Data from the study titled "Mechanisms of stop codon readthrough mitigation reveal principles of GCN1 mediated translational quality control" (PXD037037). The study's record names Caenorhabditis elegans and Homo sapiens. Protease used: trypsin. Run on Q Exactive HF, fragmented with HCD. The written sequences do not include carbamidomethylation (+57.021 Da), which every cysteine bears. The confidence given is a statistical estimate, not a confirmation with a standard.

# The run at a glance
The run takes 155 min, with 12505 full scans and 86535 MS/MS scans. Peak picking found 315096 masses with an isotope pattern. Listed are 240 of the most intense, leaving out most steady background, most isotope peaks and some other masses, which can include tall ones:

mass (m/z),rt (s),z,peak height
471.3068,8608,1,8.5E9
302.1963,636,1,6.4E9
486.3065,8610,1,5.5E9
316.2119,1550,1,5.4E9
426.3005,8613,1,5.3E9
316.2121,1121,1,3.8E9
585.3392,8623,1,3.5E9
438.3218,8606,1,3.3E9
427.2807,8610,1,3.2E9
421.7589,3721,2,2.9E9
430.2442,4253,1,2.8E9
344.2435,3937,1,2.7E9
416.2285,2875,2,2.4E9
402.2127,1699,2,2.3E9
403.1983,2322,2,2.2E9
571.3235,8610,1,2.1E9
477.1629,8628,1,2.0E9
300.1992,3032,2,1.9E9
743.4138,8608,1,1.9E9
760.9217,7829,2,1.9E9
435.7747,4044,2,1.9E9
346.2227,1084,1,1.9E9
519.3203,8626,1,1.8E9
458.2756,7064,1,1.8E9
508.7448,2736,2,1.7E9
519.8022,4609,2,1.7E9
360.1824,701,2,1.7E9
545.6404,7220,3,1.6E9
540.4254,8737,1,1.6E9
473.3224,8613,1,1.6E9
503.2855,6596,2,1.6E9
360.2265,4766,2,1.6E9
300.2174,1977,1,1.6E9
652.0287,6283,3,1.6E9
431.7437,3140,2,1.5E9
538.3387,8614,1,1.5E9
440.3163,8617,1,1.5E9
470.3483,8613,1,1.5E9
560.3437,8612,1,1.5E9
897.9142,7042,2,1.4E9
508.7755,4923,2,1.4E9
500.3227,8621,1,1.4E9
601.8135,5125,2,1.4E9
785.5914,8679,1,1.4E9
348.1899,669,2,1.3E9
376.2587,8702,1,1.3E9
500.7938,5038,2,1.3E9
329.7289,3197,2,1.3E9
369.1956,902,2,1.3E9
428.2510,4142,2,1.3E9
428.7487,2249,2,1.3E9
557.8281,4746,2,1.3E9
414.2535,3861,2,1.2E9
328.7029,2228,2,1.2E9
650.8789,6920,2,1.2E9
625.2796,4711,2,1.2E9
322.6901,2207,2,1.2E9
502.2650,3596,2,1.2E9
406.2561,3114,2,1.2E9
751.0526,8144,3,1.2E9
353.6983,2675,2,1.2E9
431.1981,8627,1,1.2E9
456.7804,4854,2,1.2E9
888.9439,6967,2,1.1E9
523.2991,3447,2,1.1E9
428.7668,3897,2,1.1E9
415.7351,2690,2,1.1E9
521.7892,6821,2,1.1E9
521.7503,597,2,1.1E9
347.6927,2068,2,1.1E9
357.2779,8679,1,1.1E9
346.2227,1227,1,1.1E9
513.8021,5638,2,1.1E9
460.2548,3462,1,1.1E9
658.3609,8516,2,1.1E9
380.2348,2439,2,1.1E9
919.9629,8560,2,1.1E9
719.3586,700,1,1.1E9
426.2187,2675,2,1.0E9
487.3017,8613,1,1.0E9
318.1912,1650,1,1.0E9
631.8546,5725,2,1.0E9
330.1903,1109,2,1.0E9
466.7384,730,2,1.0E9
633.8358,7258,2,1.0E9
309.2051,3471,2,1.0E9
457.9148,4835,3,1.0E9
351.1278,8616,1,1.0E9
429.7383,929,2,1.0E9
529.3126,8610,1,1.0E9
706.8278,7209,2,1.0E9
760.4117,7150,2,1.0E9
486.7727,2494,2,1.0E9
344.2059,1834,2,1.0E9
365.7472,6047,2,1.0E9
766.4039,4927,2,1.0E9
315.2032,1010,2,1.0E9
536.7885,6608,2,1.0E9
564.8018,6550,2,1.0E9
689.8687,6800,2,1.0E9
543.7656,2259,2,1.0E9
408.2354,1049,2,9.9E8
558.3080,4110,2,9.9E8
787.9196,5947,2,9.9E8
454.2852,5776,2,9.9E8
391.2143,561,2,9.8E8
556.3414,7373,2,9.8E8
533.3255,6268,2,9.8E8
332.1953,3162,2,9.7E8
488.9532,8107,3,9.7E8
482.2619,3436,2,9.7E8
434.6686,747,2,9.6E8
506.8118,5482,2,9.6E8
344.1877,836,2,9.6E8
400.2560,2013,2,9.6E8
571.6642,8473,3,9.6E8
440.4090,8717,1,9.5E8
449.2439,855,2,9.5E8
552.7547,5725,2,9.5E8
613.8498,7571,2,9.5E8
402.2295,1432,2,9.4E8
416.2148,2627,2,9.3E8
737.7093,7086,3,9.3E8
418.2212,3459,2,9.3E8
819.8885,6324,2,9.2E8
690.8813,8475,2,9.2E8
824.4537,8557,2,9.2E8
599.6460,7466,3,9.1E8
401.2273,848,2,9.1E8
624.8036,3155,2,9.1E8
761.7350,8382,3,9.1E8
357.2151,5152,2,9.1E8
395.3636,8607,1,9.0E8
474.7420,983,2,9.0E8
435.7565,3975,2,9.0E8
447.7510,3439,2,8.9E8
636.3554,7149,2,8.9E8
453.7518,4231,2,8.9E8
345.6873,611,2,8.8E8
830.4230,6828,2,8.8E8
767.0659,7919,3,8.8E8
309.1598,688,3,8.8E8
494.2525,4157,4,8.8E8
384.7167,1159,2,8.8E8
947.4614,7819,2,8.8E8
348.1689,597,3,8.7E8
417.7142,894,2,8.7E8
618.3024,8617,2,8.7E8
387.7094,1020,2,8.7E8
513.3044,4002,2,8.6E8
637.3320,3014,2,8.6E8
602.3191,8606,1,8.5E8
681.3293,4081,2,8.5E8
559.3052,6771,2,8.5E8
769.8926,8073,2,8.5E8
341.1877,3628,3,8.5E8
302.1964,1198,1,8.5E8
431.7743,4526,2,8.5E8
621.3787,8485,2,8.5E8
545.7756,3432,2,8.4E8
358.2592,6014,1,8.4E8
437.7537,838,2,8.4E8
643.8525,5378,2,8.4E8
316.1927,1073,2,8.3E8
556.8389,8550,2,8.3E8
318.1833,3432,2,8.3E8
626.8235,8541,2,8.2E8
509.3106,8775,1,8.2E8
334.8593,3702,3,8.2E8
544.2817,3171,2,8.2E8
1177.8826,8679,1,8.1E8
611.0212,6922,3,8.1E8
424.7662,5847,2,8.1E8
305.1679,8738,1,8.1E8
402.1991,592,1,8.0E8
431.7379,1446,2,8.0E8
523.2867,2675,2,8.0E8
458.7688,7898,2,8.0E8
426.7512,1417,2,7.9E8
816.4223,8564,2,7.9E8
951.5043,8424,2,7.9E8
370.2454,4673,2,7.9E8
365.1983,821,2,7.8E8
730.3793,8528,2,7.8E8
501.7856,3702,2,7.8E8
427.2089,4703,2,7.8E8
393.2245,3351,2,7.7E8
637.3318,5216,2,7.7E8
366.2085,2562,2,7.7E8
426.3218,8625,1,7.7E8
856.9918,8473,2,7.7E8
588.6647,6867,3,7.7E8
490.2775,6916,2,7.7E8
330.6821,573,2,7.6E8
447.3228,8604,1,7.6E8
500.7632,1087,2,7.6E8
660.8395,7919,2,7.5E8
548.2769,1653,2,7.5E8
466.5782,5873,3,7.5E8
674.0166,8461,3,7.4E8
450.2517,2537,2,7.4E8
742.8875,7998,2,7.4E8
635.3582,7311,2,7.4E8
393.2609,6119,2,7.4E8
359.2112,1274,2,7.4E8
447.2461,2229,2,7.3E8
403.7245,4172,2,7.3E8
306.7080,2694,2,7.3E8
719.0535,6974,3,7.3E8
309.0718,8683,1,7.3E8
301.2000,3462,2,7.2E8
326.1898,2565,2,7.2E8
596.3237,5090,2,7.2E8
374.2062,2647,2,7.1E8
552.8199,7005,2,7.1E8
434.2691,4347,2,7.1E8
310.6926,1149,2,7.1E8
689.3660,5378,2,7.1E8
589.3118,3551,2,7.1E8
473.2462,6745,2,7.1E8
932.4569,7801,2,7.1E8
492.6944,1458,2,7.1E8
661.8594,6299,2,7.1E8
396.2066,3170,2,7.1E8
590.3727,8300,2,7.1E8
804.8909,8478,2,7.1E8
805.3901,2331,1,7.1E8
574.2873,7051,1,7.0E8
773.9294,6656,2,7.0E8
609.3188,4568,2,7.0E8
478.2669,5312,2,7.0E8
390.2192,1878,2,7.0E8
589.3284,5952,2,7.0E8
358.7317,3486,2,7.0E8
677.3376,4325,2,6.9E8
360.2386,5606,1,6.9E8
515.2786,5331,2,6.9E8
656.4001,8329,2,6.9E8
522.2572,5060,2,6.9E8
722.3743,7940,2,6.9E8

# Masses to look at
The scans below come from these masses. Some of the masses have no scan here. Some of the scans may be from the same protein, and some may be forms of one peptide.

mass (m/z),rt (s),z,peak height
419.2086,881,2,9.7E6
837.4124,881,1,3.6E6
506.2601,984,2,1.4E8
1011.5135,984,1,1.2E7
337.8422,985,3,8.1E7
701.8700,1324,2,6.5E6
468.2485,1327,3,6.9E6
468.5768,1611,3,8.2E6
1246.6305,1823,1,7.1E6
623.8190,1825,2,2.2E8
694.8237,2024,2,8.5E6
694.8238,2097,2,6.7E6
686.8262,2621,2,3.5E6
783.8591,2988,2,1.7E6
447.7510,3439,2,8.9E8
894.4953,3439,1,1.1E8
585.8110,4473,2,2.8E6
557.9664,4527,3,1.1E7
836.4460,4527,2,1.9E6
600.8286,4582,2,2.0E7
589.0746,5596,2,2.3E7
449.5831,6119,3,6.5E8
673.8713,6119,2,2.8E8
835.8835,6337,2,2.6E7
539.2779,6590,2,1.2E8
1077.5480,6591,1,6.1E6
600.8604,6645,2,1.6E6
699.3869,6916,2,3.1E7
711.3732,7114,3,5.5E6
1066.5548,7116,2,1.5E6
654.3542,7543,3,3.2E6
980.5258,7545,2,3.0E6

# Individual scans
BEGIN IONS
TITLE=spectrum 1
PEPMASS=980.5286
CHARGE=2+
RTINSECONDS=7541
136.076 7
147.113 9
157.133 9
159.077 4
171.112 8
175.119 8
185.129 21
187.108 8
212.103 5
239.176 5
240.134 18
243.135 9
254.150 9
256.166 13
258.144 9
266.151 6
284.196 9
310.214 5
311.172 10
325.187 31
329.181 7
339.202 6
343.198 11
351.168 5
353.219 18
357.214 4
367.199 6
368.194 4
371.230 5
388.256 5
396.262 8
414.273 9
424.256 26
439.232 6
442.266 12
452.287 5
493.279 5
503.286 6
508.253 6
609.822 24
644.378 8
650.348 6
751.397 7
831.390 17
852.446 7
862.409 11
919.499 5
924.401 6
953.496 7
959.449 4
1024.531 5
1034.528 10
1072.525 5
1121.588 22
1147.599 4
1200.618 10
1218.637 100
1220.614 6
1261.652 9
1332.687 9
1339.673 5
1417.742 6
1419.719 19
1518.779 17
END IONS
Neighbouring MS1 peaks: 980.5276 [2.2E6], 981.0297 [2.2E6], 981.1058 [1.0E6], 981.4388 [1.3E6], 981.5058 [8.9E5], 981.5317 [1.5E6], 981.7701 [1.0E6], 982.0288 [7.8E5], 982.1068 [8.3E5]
Rank 1: ALASVVSNPPATTTFDQLK (near certain, 99%)
Annotated peaks: y1 147.113; a2 157.133; int. AS 159.077; b2 185.129; int. SV 187.108; int. NP 212.103; int. ASV-H2O 240.134; b3 256.166; int. ASV 258.144; int. PPA 266.151; b4-H2O 325.187; b4 343.198; int. ASVV 357.214; int. PPAT 367.199; y3-NH3 371.230; y3 388.256; a5 414.273; b5-H2O 424.256; b5 442.266; y4 503.286; y11²⁺ 609.822; y5 650.348; y6 751.397; y7 852.446; y8 953.496; y9 1024.531; y10 1121.588; y11-H2O 1200.618; y11 1218.637; y12 1332.687; y13 1419.719; y14 1518.779
Probably co-isolated: LEAETGVNIDFQPTGTIR, 2+, precursor 981.00. Ions: y1 175.119; b2 243.135; y6 644.378; y8 919.499; y9 1034.528; y11 1261.652; y13 1417.742

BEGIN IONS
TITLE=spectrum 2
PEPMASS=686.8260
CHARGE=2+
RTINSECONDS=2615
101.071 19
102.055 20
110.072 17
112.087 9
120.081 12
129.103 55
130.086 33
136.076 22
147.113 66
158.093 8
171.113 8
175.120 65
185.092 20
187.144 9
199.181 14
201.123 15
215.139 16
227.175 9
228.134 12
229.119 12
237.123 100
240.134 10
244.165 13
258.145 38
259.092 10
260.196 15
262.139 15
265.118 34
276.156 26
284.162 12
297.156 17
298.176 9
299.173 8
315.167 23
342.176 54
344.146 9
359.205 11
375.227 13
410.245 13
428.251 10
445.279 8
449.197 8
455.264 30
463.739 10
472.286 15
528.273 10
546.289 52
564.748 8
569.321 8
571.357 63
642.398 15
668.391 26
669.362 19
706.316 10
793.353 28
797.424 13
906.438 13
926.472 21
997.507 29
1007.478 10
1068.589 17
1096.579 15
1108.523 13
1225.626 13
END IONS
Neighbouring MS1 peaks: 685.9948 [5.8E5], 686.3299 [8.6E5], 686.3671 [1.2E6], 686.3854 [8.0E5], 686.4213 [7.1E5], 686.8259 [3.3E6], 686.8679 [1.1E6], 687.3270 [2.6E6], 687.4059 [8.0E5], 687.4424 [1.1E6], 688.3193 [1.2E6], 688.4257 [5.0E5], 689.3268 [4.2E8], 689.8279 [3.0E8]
Rank 1: TYTTISCPSNTK (near certain, 99%)
Annotated peaks: y1-H2O 129.103; y1-NH3 130.086; immonium Y 136.076; y1 147.113; a2 237.123; b2 265.118; b4-H2O 449.197; y5-H2O 528.273; y5 546.289; y6 706.316; y7 793.353; y8 906.438; y9 1007.478; y10 1108.523

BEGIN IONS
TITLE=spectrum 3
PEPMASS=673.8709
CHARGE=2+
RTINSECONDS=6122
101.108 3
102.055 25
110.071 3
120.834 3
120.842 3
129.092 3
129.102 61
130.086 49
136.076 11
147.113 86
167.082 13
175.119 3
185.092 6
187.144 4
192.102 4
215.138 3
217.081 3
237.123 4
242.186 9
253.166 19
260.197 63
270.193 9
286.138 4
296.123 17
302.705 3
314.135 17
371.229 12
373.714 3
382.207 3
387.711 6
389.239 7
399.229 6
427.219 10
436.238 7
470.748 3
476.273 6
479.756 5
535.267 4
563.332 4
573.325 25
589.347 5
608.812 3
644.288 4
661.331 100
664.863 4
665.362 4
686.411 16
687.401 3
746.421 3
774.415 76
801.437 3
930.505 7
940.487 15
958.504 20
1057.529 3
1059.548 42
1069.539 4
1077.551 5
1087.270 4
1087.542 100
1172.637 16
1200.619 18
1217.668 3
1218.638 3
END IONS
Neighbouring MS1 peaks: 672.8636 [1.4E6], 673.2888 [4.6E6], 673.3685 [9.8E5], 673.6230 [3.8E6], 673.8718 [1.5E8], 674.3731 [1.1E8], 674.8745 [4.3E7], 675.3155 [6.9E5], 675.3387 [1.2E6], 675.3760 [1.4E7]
Rank 1: LREFDLPSELK (near certain, 99%)
Annotated peaks: immonium K 101.108; immonium E 102.055; y1-H2O 129.102; y1-NH3 130.086; y1 147.113; int. PS-H2O 167.082; int. PS 185.092; int. SE 217.081; y2-H2O 242.186; b2-NH3 253.166; y2 260.197; b2 270.193; int. PSE-H2O 296.123; int. PSE 314.135; y3-H2O 371.229; b3-NH3 382.207; b6²⁺ 387.711; y3 389.239; int. LPSE 427.219; b7²⁺ 436.238; b8-H2O²⁺ 470.748; y4 476.273; b8²⁺ 479.756; b9-H2O²⁺ 535.267; y5 573.325; y10-NH3²⁺ 608.812; b5 661.331; prec-H2O²⁺ 664.863; prec-NH3²⁺ 665.362; y6 686.411; a6 746.421; b6 774.415; y7 801.437; a8 930.505; b8-H2O 940.487; b8 958.504; a9 1059.548; b9-H2O 1069.539; y9 1077.551; b9 1087.542; a10 1172.637; b10 1200.619

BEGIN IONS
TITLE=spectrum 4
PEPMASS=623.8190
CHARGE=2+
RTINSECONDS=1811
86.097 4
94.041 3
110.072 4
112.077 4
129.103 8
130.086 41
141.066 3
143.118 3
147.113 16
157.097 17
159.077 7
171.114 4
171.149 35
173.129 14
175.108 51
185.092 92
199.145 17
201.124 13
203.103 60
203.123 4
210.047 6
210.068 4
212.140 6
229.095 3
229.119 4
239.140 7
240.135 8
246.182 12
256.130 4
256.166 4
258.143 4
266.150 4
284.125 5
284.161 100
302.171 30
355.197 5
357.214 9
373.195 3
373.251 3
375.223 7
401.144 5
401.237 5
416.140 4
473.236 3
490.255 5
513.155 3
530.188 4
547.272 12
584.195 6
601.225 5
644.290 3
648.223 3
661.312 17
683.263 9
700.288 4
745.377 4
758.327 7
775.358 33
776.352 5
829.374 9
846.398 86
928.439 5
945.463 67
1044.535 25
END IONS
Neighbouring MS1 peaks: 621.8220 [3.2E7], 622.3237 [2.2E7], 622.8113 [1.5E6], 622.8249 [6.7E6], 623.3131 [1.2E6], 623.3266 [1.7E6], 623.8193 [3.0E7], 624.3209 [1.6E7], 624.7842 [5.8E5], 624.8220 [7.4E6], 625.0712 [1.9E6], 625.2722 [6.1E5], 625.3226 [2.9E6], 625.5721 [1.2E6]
Rank 1: TTVVANNGDEVK (near certain, 99%)
Annotated peaks: y1-H2O 129.103; y1-NH3 130.086; int. VA-CO 143.118; y1 147.113; int. VA 171.114; int. VV-CO 171.149; int. TV-CO 173.129; a2 175.108; b2-H2O 185.092; int. VV 199.145; int. TV 201.124; b2 203.103; int. NN 229.095; int. EV 229.119; y2 246.182; b3-H2O 284.161; b3 302.171; y3-H2O 357.214; y3 375.223; int. NNGD 401.144; b4 401.237; int. NGDE 416.140; y9²⁺ 473.236; y4 490.255; y5 547.272; y6-NH3 644.290; y6 661.312; y7-NH3 758.327; y7 775.358; y8-NH3 829.374; y8 846.398; y9-NH3 928.439; y9 945.463; y10 1044.535

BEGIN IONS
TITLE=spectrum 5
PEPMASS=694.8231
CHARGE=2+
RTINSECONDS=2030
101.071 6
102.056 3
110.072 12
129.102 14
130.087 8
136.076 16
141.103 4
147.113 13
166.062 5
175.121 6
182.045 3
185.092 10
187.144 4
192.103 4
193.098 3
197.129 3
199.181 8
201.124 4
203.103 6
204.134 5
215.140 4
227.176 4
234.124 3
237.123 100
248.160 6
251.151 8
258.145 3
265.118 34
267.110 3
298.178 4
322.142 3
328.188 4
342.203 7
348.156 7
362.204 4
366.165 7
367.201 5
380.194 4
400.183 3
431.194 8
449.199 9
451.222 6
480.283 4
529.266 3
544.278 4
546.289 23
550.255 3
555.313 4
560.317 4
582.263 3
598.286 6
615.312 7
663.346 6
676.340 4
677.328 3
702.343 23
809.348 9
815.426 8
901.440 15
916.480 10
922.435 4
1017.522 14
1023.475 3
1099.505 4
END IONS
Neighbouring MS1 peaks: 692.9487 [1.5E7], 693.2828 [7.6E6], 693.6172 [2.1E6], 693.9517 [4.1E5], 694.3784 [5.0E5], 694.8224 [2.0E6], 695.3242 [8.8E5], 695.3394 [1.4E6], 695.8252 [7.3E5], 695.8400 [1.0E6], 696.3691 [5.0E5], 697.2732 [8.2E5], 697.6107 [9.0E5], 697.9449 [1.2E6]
Rank 1: unassigned

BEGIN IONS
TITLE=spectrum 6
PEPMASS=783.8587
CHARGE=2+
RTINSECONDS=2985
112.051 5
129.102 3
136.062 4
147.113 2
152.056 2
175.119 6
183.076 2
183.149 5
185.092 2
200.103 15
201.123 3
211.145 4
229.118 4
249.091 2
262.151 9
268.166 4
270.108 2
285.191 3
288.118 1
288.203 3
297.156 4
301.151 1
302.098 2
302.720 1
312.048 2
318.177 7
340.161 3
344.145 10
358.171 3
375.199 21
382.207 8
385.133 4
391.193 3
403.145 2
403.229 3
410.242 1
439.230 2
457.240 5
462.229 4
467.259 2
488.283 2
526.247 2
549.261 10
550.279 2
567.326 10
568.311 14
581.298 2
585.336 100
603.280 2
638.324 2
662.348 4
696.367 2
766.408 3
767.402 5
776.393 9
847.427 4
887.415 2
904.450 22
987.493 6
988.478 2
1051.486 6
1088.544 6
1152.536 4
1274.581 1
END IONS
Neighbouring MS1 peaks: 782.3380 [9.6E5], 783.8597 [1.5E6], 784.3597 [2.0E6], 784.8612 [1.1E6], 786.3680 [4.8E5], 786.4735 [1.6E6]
Rank 1: IDDATM[+15.9949]GANLSAESR (near certain, 99%)
Annotated peaks: y1 175.119; a2 201.123; b2 229.118; y2 262.151; int. DAT-H2O 270.108; int. DAT 288.118; int. DDA 302.098; b3 344.145; y3 391.193; int. DDAT 403.145; y4 462.229; y10²⁺ 526.247; y5 549.261; y12-H2O²⁺ 603.280; y6 662.348; y7 776.393; y8 847.427; y9-NH3 887.415; y9 904.450; y10 1051.486; y11 1152.536

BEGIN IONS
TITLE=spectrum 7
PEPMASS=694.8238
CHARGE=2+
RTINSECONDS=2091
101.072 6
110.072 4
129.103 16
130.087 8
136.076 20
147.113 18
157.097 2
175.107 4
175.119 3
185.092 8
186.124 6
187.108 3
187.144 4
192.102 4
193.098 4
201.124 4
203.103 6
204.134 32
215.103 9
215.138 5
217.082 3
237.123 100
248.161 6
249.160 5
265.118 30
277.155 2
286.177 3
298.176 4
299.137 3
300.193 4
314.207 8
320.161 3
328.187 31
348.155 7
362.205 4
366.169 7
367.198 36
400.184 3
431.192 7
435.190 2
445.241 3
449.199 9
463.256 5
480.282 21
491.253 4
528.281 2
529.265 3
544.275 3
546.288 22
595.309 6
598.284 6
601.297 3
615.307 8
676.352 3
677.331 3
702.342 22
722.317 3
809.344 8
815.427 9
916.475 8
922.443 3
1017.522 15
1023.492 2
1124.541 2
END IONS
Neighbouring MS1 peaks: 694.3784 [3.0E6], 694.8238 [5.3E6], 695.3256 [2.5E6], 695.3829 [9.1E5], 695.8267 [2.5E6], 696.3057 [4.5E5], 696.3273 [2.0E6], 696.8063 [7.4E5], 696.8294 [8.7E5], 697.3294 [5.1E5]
Against scan 2, the neutral mass is about 16.00 Da heavier. The peaks in common include that scan's b2 and y1. Moved by the same mass: scan 2's y6 to 722.317, y7 to 809.344, y8 to 922.443, y9 to 1023.492, y10 to 1124.541.
Rank 1: TYTTISCP[+15.9949]SNTK (toss-up, 50%)
Annotated peaks: y1-H2O 129.103; y1-NH3 130.087; immonium Y 136.076; y1 147.113; a2 237.123; y2 248.161; b2 265.118; b3-H2O 348.155; y3 362.205; b3 366.169; b4-H2O 449.199; y5-H2O 544.275; y6 722.317; y7 809.344; y8 922.443; y9 1023.492; y10 1124.541

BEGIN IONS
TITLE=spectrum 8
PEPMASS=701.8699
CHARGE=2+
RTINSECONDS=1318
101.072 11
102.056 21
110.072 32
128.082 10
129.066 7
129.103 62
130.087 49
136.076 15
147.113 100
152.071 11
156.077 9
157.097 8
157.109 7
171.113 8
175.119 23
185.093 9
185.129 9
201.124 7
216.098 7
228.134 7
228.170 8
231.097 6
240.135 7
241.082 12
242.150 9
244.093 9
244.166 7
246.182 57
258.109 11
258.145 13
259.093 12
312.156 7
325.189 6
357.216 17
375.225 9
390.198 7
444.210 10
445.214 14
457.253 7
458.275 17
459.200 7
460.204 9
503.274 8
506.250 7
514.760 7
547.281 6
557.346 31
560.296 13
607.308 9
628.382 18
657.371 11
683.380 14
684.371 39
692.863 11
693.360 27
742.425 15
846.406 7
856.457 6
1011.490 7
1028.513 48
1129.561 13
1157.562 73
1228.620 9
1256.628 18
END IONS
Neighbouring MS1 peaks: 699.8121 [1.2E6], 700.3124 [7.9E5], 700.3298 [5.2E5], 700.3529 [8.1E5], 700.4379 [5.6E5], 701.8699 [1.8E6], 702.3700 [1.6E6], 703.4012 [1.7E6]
Relative to scan 4, the neutral mass is about 156.10 Da heavier. Recurring here: that scan's y1, y2, y3, y5 and y8. Moved by the same mass: that scan's b3 to 458.275 (b4 here), b4 to 557.346 (b5 here).
Rank 1: RTTVVANNGDEVK (near certain, 99%)
Annotated peaks: immonium E 102.056; y1-H2O 129.103; y1-NH3 130.087; y1 147.113; int. VA 171.113; int. TV 201.124; y2-H2O 228.170; y2 246.182; y3-H2O 357.216; y3 375.225; b9²⁺ 457.253; b4 458.275; b10-NH3²⁺ 506.250; b10²⁺ 514.760; y5 547.281; b5 557.346; b6 628.382; prec-H2O²⁺ 692.863; prec-NH3²⁺ 693.360; b7 742.425; y8 846.406; b8 856.457; b10-NH3 1011.490; b10 1028.513; a11 1129.561; b11 1157.562; y12-H2O 1228.620; b12 1256.628

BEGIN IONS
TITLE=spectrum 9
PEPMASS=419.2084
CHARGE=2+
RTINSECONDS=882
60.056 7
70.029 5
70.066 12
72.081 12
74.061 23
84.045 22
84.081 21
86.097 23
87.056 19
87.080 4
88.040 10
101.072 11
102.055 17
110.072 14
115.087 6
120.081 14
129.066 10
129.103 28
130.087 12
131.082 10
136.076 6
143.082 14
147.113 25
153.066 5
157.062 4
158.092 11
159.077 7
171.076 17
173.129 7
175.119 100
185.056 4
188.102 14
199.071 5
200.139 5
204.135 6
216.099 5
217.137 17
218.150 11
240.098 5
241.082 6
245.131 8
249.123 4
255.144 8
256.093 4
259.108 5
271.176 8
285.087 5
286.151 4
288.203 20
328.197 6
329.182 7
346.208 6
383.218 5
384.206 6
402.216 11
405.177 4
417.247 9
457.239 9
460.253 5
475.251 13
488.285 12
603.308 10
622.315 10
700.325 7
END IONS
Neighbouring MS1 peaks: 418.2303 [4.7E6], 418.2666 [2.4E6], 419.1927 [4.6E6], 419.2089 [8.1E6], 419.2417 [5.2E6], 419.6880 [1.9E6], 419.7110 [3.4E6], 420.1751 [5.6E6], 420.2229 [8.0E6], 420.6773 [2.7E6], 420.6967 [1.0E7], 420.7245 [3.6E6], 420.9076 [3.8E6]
Rank 1: NTFEQAK (near certain, 99%)
Annotated peaks: immonium T 74.061; immonium E-H2O 84.045; immonium K-NH3 84.081; a1 87.056; immonium Q 101.072; immonium E 102.055; immonium F 120.081; y1-H2O 129.103; y1-NH3 130.087; y1 147.113; a2 188.102; b2-NH3 199.071; y2-H2O 200.139; b2 216.099; y2 218.150; y3-H2O 328.197; y3-NH3 329.182; y3 346.208; int. FEQ 405.177; y4-H2O 457.239; y4 475.251; y5 622.315

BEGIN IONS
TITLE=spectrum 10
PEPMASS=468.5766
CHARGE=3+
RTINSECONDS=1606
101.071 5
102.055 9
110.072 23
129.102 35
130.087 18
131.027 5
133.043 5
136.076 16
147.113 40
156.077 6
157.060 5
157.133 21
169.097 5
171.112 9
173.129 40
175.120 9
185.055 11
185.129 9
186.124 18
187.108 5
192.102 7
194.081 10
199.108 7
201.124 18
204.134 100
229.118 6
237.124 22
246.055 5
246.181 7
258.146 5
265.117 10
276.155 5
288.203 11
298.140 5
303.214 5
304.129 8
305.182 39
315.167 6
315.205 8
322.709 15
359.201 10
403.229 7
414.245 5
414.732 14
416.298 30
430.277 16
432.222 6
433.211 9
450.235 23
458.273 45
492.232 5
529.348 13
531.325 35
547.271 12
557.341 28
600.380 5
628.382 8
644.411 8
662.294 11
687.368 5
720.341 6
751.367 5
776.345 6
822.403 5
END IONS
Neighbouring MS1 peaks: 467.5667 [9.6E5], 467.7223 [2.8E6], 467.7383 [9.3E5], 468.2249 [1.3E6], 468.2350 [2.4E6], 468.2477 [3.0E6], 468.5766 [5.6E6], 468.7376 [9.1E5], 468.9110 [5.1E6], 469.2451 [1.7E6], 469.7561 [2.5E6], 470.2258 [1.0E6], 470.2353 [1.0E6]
Compared with scan 8, this peptide measures about 0.98 Da heavier. Shared peaks include scan 8's b4, b5, b6, y1, y2 and y5.
Rank 1: RTTVVANN[+0.9840]GDEVK (very likely, 95%)
Annotated peaks: immonium E 102.055; y1-H2O 129.102; y1-NH3 130.087; y1 147.113; y2 246.181; b3 359.201; a4 430.277; b4 458.273; a5 529.348; y5 547.271; b5 557.341; a6 600.380; b6 628.382; y6 662.294; y7 776.345

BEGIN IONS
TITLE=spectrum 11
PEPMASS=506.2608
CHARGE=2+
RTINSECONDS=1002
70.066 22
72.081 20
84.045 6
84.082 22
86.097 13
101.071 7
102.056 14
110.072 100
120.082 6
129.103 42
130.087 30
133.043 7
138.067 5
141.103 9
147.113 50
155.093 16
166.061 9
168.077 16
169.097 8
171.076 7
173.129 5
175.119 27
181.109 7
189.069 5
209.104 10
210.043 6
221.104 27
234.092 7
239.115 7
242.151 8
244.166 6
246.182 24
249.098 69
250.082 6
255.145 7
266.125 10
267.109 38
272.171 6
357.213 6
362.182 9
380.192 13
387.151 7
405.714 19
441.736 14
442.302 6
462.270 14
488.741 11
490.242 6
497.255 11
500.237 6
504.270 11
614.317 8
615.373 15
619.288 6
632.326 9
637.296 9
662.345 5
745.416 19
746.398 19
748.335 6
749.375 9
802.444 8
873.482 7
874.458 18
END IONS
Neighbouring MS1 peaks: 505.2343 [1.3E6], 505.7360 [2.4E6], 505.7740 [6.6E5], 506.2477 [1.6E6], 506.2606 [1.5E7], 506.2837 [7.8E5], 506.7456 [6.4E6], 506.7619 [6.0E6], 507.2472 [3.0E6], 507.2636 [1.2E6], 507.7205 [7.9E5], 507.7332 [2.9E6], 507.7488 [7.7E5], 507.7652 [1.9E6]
Rank 1: EHIQEEVK (near certain, 99%)
Annotated peaks: immonium V 72.081; immonium E-H2O 84.045; immonium K-NH3 84.082; immonium L/I 86.097; immonium Q 101.071; a1 102.056; immonium H 110.072; y1-H2O 129.103; y1-NH3 130.087; y1 147.113; a2 239.115; int. IQ 242.151; y2 246.182; b2-H2O 249.098; b2 267.109; y3-H2O 357.213; b3-H2O 362.182; b3 380.192; int. QEE 387.151; y7²⁺ 441.736; b4-H2O 490.242; prec-H2O²⁺ 497.255; int. IQEE 500.237; y4 504.270; y5-H2O 614.317; b5-H2O 619.288; y5 632.326; b5 637.296; y6 745.416; b6-H2O 748.335

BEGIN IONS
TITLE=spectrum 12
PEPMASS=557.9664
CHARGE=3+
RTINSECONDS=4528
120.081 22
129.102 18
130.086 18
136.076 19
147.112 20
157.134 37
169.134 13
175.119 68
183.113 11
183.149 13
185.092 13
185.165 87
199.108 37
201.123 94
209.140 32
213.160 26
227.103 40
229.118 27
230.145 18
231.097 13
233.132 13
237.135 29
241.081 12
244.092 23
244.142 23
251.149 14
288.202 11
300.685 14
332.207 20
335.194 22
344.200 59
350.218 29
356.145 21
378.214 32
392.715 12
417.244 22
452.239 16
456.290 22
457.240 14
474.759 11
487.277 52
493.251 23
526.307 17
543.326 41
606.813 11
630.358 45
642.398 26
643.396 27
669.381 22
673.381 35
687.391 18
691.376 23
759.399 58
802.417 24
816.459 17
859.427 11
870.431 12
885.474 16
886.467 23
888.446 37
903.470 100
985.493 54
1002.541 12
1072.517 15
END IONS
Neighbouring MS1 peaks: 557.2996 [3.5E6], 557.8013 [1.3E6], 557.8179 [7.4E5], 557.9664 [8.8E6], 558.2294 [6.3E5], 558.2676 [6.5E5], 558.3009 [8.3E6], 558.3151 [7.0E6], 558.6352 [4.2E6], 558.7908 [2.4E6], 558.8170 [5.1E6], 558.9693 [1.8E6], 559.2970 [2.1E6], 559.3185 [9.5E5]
Rank 1: HVIHLSPEEAAAIER (near certain, 99%)
Annotated peaks: y1 175.119; a2 209.140; b2 237.135; b4²⁺ 244.142; b5²⁺ 300.685; b3-H2O 332.207; b6-H2O²⁺ 335.194; b6²⁺ 344.200; b3 350.218; int. PEE 356.145; y3 417.244; b4 487.277; y9²⁺ 493.251; y6 630.358; b6-H2O 669.381; b6 687.391; y7 759.399; y8-H2O 870.431; y8 888.446; y9 985.493; y10 1072.517
Probably co-isolated: LVTEFTHLR, 2+, precursor 558.32. Ions: b2 213.160; y2 288.202; y4 526.307; y5 673.381; y6 802.417; y7 903.470; y8 1002.541

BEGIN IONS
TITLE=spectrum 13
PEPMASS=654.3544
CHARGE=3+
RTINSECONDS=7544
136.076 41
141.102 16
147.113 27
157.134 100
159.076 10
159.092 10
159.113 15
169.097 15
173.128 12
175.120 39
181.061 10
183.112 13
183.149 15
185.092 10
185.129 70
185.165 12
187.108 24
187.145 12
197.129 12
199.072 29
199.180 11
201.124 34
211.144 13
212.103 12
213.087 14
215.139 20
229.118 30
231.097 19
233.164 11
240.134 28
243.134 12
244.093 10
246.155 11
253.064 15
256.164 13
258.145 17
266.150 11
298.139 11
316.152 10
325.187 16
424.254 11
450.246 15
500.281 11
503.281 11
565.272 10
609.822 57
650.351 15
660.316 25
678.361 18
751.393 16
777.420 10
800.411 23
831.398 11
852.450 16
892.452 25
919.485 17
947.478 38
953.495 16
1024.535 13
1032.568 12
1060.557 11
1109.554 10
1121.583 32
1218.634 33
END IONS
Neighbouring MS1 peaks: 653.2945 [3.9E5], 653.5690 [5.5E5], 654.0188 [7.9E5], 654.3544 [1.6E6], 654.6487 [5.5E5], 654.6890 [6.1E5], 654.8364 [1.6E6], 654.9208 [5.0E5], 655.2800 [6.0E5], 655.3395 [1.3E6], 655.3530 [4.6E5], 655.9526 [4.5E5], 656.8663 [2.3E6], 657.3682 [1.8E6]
Rank 1: ALASVVSNPPATTTFDQLK picked at isotope +1 (near certain, 99%)
Annotated peaks: y1 147.113; a2 157.134; b2 185.129; int. ASV-H2O 240.134; b3 256.164; int. ASV 258.145; int. PPA 266.150; b4-H2O 325.187; b5-H2O 424.254; y4 503.281; y11²⁺ 609.822; y5 650.351; y6 751.393; y15-H2O²⁺ 800.411; y7 852.450; b10-NH3 919.485; y8 953.495; y9 1024.535; y10 1121.583; y11 1218.634

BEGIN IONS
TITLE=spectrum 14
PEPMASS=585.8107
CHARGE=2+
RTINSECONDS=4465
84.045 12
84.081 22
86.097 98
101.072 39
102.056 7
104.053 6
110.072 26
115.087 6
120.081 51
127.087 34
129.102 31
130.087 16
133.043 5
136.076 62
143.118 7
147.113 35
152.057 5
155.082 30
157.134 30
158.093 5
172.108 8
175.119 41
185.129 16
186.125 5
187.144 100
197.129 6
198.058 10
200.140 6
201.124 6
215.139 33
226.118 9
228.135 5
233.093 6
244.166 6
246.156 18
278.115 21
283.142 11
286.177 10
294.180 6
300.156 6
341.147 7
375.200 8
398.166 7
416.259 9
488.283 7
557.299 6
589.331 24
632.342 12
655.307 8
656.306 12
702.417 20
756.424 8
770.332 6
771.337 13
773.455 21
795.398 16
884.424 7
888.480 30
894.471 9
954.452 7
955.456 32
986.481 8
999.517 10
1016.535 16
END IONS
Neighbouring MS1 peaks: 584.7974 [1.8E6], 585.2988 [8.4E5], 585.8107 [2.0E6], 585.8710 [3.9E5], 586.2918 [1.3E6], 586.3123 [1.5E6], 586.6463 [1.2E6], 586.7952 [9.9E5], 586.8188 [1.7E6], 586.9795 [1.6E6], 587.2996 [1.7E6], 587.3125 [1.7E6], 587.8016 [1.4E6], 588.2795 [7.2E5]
Rank 1: GPQDALTLEAR (near certain, 99%)
Annotated peaks: immonium E-H2O 84.045; immonium L/I 86.097; immonium Q 101.072; immonium E 102.056; a2 127.087; b2 155.082; y1-NH3 158.093; y1 175.119; y2 246.156; b3 283.142; int. ALT 286.177; int. DAL 300.156; int. PQD 341.147; y3 375.200; b4 398.166; y4 488.283; y10²⁺ 557.299; y5 589.331; y6 702.417; y7-NH3 756.424; y7 773.455; y8 888.480; y9-NH3 999.517; y9 1016.535

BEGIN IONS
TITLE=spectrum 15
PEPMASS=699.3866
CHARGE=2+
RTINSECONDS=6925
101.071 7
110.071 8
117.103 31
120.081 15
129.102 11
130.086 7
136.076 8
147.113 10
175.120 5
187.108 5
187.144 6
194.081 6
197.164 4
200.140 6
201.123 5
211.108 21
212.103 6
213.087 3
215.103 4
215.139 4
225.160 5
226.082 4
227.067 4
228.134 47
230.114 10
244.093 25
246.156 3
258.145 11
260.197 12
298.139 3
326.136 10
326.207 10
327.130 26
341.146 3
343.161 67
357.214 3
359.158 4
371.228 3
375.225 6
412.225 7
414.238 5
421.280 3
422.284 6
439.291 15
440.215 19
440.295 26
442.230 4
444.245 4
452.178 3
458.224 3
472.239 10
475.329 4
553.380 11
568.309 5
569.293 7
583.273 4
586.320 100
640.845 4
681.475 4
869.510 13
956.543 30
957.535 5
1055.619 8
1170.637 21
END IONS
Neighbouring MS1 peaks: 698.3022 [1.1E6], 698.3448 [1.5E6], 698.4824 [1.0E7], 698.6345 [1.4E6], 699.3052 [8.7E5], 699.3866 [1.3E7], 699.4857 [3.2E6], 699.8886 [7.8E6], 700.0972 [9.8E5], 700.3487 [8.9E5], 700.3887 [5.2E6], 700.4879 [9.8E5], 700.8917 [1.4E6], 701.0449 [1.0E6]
Rank 1: VQDVSGLLPNDLK (near certain, 99%)
Annotated peaks: immonium Q 101.071; y1-H2O 129.102; y1-NH3 130.086; y1 147.113; int. VS 187.108; a2 200.140; b2-NH3 211.108; int. PN 212.103; int. DV 215.103; b2 228.134; int. QD 244.093; int. SGL 258.145; y2 260.197; b3-NH3 326.136; int. PND 327.130; b3 343.161; y3-H2O 357.214; int. DVSG 359.158; int. SGLL 371.228; y3 375.225; a4 414.238; int. LPND 440.215; b4 442.230; y4-NH3 472.239; y5-H2O 568.309; y5-NH3 569.293; y5 586.320; y12-H2O²⁺ 640.845; y8 869.510; y9 956.543; y10 1055.619; y11 1170.637

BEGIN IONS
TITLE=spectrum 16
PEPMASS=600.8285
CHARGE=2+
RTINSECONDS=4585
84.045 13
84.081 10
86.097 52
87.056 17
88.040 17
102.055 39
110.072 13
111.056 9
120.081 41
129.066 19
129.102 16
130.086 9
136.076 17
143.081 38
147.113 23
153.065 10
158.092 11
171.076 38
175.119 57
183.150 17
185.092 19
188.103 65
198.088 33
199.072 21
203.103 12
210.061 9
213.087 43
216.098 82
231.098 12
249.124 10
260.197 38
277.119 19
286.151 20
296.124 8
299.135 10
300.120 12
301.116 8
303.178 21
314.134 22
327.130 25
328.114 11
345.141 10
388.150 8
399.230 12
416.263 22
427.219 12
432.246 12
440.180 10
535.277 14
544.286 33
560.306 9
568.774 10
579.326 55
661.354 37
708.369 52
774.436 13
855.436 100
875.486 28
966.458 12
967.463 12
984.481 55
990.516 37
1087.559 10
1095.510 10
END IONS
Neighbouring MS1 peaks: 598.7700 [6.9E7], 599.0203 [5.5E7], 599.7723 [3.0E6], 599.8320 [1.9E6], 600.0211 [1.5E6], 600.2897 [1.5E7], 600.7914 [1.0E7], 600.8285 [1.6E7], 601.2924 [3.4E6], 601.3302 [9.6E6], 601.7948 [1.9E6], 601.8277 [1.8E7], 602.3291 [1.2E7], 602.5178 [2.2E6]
Rank 1: LPDTITQGDLK (near certain, 99%)
Annotated peaks: immonium Q-NH3 84.045; immonium K-NH3 84.081; immonium L/I 86.097; immonium D 88.040; y1-H2O 129.102; y1-NH3 130.086; y1 147.113; a2 183.150; y2 260.197; int. PDT-H2O 296.124; int. QGD 301.116; int. PDT 314.134; b4 427.219; y4 432.246; y10-H2O²⁺ 535.277; y10²⁺ 544.286; y5 560.306; y6 661.354; y7 774.436; y8 875.486; y9 990.516; y10 1087.559
Probably co-isolated: NTEFEYLQR, 2+, precursor 600.29. Ions: y1 175.119; b2 216.098; y2 303.178; b3 345.141; y3 416.263; y4 579.326; y5 708.369; y6 855.436; y7 984.481

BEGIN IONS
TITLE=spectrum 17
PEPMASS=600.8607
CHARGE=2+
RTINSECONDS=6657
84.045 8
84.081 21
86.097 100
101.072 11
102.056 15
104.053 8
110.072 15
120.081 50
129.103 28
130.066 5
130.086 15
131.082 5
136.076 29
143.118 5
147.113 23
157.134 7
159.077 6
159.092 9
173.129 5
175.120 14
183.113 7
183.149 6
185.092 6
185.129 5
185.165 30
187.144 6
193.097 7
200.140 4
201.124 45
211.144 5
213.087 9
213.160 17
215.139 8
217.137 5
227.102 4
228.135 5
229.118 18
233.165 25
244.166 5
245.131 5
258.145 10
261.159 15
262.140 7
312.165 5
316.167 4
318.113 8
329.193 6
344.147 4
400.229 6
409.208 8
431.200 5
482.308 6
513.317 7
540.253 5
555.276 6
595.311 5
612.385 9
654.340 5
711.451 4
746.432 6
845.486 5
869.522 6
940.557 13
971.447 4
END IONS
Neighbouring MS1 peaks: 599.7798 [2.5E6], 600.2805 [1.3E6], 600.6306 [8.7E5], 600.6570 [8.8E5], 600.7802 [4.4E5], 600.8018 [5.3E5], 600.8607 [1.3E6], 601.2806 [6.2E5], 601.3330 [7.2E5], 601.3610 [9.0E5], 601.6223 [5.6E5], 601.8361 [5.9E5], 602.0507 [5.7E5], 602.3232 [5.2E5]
Rank 1: FLAGTVVIAPGR (near certain, 99%)
Annotated peaks: immonium L/I 86.097; immonium F 120.081; y1 175.120; a2 233.165; int. GTV 258.145; b2 261.159; y3-NH3 312.165; y3 329.193; y4 400.229; y5 513.317; y6 612.385; y7 711.451; y9 869.522; y10 940.557

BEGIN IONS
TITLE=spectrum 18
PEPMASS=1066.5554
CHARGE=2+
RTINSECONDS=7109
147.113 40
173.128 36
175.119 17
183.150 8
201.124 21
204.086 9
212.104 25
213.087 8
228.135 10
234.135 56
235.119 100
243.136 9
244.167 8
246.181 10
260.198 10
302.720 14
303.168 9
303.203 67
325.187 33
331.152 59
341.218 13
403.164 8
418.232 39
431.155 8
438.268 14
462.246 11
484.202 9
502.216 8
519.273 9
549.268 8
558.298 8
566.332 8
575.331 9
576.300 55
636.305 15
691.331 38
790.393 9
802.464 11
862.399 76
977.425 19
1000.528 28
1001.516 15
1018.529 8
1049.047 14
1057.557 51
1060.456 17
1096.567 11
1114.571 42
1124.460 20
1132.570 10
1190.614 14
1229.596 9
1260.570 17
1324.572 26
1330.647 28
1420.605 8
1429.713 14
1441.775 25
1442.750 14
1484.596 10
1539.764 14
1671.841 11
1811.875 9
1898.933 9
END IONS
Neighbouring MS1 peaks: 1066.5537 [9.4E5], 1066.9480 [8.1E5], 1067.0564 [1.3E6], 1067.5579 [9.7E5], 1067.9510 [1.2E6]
Rank 1: HPNLLQVTDGGPLVDGTN[+0.9840]GVK (near certain, 99%)
Annotated peaks: y1 147.113; int. VT-CO 173.128; int. VT 201.124; int. PN 212.104; int. NL 228.135; b2 235.119; y2 246.181; y3 303.203; int. PNL 325.187; b3-H2O 331.152; int. NLL 341.218; y4 418.232; b4 462.246; y5 519.273; y12-NH3²⁺ 549.268; b5-NH3 558.298; int. PNLLQ 566.332; b5 575.331; y6 576.300; y7 691.331; y8 790.393; b7 802.464; y10 1000.528; b9-NH3 1001.516; b9 1018.529; y11 1057.557; y12-H2O 1096.567; y12 1114.571; b11 1132.570; y13 1229.596; y14 1330.647; y15 1429.713; b14 1441.775; b15-NH3 1539.764; b18-H2O 1811.875

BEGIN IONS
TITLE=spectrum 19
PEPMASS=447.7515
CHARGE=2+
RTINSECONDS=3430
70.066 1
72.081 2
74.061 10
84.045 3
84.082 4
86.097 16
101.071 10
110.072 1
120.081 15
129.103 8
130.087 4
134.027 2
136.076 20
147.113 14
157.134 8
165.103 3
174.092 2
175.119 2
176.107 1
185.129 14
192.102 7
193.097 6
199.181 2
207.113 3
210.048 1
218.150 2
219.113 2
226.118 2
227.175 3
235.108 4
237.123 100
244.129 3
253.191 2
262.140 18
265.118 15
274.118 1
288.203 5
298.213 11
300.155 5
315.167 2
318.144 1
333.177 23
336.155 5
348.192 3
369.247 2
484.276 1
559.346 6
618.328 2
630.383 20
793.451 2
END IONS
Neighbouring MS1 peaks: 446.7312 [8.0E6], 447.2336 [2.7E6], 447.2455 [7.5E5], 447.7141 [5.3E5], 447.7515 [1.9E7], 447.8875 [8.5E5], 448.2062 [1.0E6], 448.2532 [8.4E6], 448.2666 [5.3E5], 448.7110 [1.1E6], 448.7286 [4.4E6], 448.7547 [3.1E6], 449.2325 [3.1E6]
Rank 1: TYAIIADK (near certain, 99%)
Annotated peaks: a1 74.061; immonium K-NH3 84.082; immonium L/I 86.097; y1-H2O 129.103; y1-NH3 130.087; immonium Y 136.076; y1 147.113; int. AI-CO 157.134; int. AI 185.129; int. II-CO 199.181; int. YA-CO 207.113; int. II 227.175; int. YA 235.108; a2 237.123; y2-H2O 244.129; y2 262.140; b2 265.118; int. AII 298.213; int. IAD 300.155; y3-H2O 315.167; b3-H2O 318.144; y3 333.177; b3 336.155; int. YAI 348.192; int. AIIA 369.247; y5 559.346; y6 630.383; y7 793.451

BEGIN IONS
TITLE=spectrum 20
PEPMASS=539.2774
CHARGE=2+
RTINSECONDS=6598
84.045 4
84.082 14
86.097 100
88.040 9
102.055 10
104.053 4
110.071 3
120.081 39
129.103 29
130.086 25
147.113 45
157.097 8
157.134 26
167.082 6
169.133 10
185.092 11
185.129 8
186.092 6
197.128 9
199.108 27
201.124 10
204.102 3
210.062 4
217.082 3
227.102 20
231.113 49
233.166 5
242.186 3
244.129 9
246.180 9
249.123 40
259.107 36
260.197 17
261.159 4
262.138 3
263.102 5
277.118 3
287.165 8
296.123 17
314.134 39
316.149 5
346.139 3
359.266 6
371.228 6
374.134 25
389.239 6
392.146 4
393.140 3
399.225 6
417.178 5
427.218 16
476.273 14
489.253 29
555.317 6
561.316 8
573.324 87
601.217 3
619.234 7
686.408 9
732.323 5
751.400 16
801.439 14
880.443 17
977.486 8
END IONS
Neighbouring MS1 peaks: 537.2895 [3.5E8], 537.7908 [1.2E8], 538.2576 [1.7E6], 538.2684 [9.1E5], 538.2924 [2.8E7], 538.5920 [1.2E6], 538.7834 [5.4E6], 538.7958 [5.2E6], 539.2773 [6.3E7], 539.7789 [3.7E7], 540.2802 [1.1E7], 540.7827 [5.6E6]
Relative to scan 3, the neutral mass is about 269.19 Da lighter. Shared peaks include scan 3's y1, y2, y3, y4, y5, y6 and y7. Shifted by that mass: scan 3's b5 to 392.146 (b3 here).
Rank 1: EFDLPSELK (near certain, 99%)
Annotated peaks: immonium E-H2O 84.045; immonium K-NH3 84.082; immonium L/I 86.097; immonium D 88.040; a1 102.055; immonium F 120.081; y1-H2O 129.103; y1-NH3 130.086; y1 147.113; int. PS-CO 157.097; int. PS-H2O 167.082; int. PS 185.092; int. SE 217.082; y2-H2O 242.186; a2 249.123; b2-H2O 259.107; y2 260.197; int. FD 263.102; b2 277.118; y5²⁺ 287.165; int. PSE-H2O 296.123; int. PSE 314.134; y3-H2O 371.228; b3-H2O 374.134; y3 389.239; b3 392.146; int. LPSE 427.218; y4 476.273; y5-H2O 555.317; y5 573.324; y6 686.408; y7 801.439

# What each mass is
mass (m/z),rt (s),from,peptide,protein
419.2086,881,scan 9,NTFEQAK,dao-3
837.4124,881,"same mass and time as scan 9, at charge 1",NTFEQAK,dao-3
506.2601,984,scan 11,EHIQEEVK,mai-2
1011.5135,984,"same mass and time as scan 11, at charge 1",EHIQEEVK,mai-2
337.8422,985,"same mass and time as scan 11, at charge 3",EHIQEEVK,mai-2
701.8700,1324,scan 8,RTTVVANNGDEVK,ule-5
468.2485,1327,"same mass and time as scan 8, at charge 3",RTTVVANNGDEVK,ule-5
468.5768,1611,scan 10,RTTVVANN[+0.9840]GDEVK,ule-5
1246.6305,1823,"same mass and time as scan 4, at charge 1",TTVVANNGDEVK,ule-5
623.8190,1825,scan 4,TTVVANNGDEVK,ule-5
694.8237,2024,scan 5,unknown,-
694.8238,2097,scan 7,TYTTISCP[+15.9949]SNTK (uncertain),"ule-5, if the peptide is right"
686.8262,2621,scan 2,TYTTISCPSNTK,ule-5
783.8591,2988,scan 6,IDDATM[+15.9949]GANLSAESR,plx-1
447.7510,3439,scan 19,TYAIIADK,ule-5
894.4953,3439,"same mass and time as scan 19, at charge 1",TYAIIADK,ule-5
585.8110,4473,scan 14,GPQDALTLEAR,plx-1
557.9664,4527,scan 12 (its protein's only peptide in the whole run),HVIHLSPEEAAAIER,rad-23 (rests on one peptide)
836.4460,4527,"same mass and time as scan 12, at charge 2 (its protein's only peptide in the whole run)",HVIHLSPEEAAAIER,rad-23 (rests on one peptide)
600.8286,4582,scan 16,LPDTITQGDLK,dao-3
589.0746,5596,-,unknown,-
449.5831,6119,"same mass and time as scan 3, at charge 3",LREFDLPSELK,ule-5
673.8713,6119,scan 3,LREFDLPSELK,ule-5
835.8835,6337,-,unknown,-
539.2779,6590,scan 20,EFDLPSELK,ule-5
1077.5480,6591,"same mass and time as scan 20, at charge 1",EFDLPSELK,ule-5
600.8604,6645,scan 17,FLAGTVVIAPGR,abts-4
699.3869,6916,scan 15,VQDVSGLLPNDLK,mup-2
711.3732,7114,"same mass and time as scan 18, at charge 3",HPNLLQVTDGGPLVDGTN[+0.9840]GVK,T20B12.7
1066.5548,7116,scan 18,HPNLLQVTDGGPLVDGTN[+0.9840]GVK,T20B12.7
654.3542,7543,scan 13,ALASVVSNPPATTTFDQLK picked at isotope +1,abts-4
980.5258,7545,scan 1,ALASVVSNPPATTTFDQLK,abts-4

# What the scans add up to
- Scans 1, 13 and 17: 2 peptides of Anion exchange protein (abts-4, Q58QG8). These scans cover residues 322-340 and 352-363 of its 956 residues.
- Scans 2, 3, 4, 8, 10, 19 and 20: 6 peptides of Uterine Lumin Expressed/locailized (ule-5, Q9XWT3). These scans cover residues 73-83, 100-119 and 153-165 of its 181 residues. Scan 7 may belong here too.
- Scans 6 and 14: 2 peptides of Sema domain-containing protein (plx-1, U4PRY7). These scans cover residues 1496-1506 and 1859-1873 of its 1956 residues.
- Scans 9 and 16: 2 peptides of C-1-tetrahydrofolate synthase, cytoplasmic (dao-3, Q21285). These scans cover residues 71-81 and 285-291 of its 303 residues.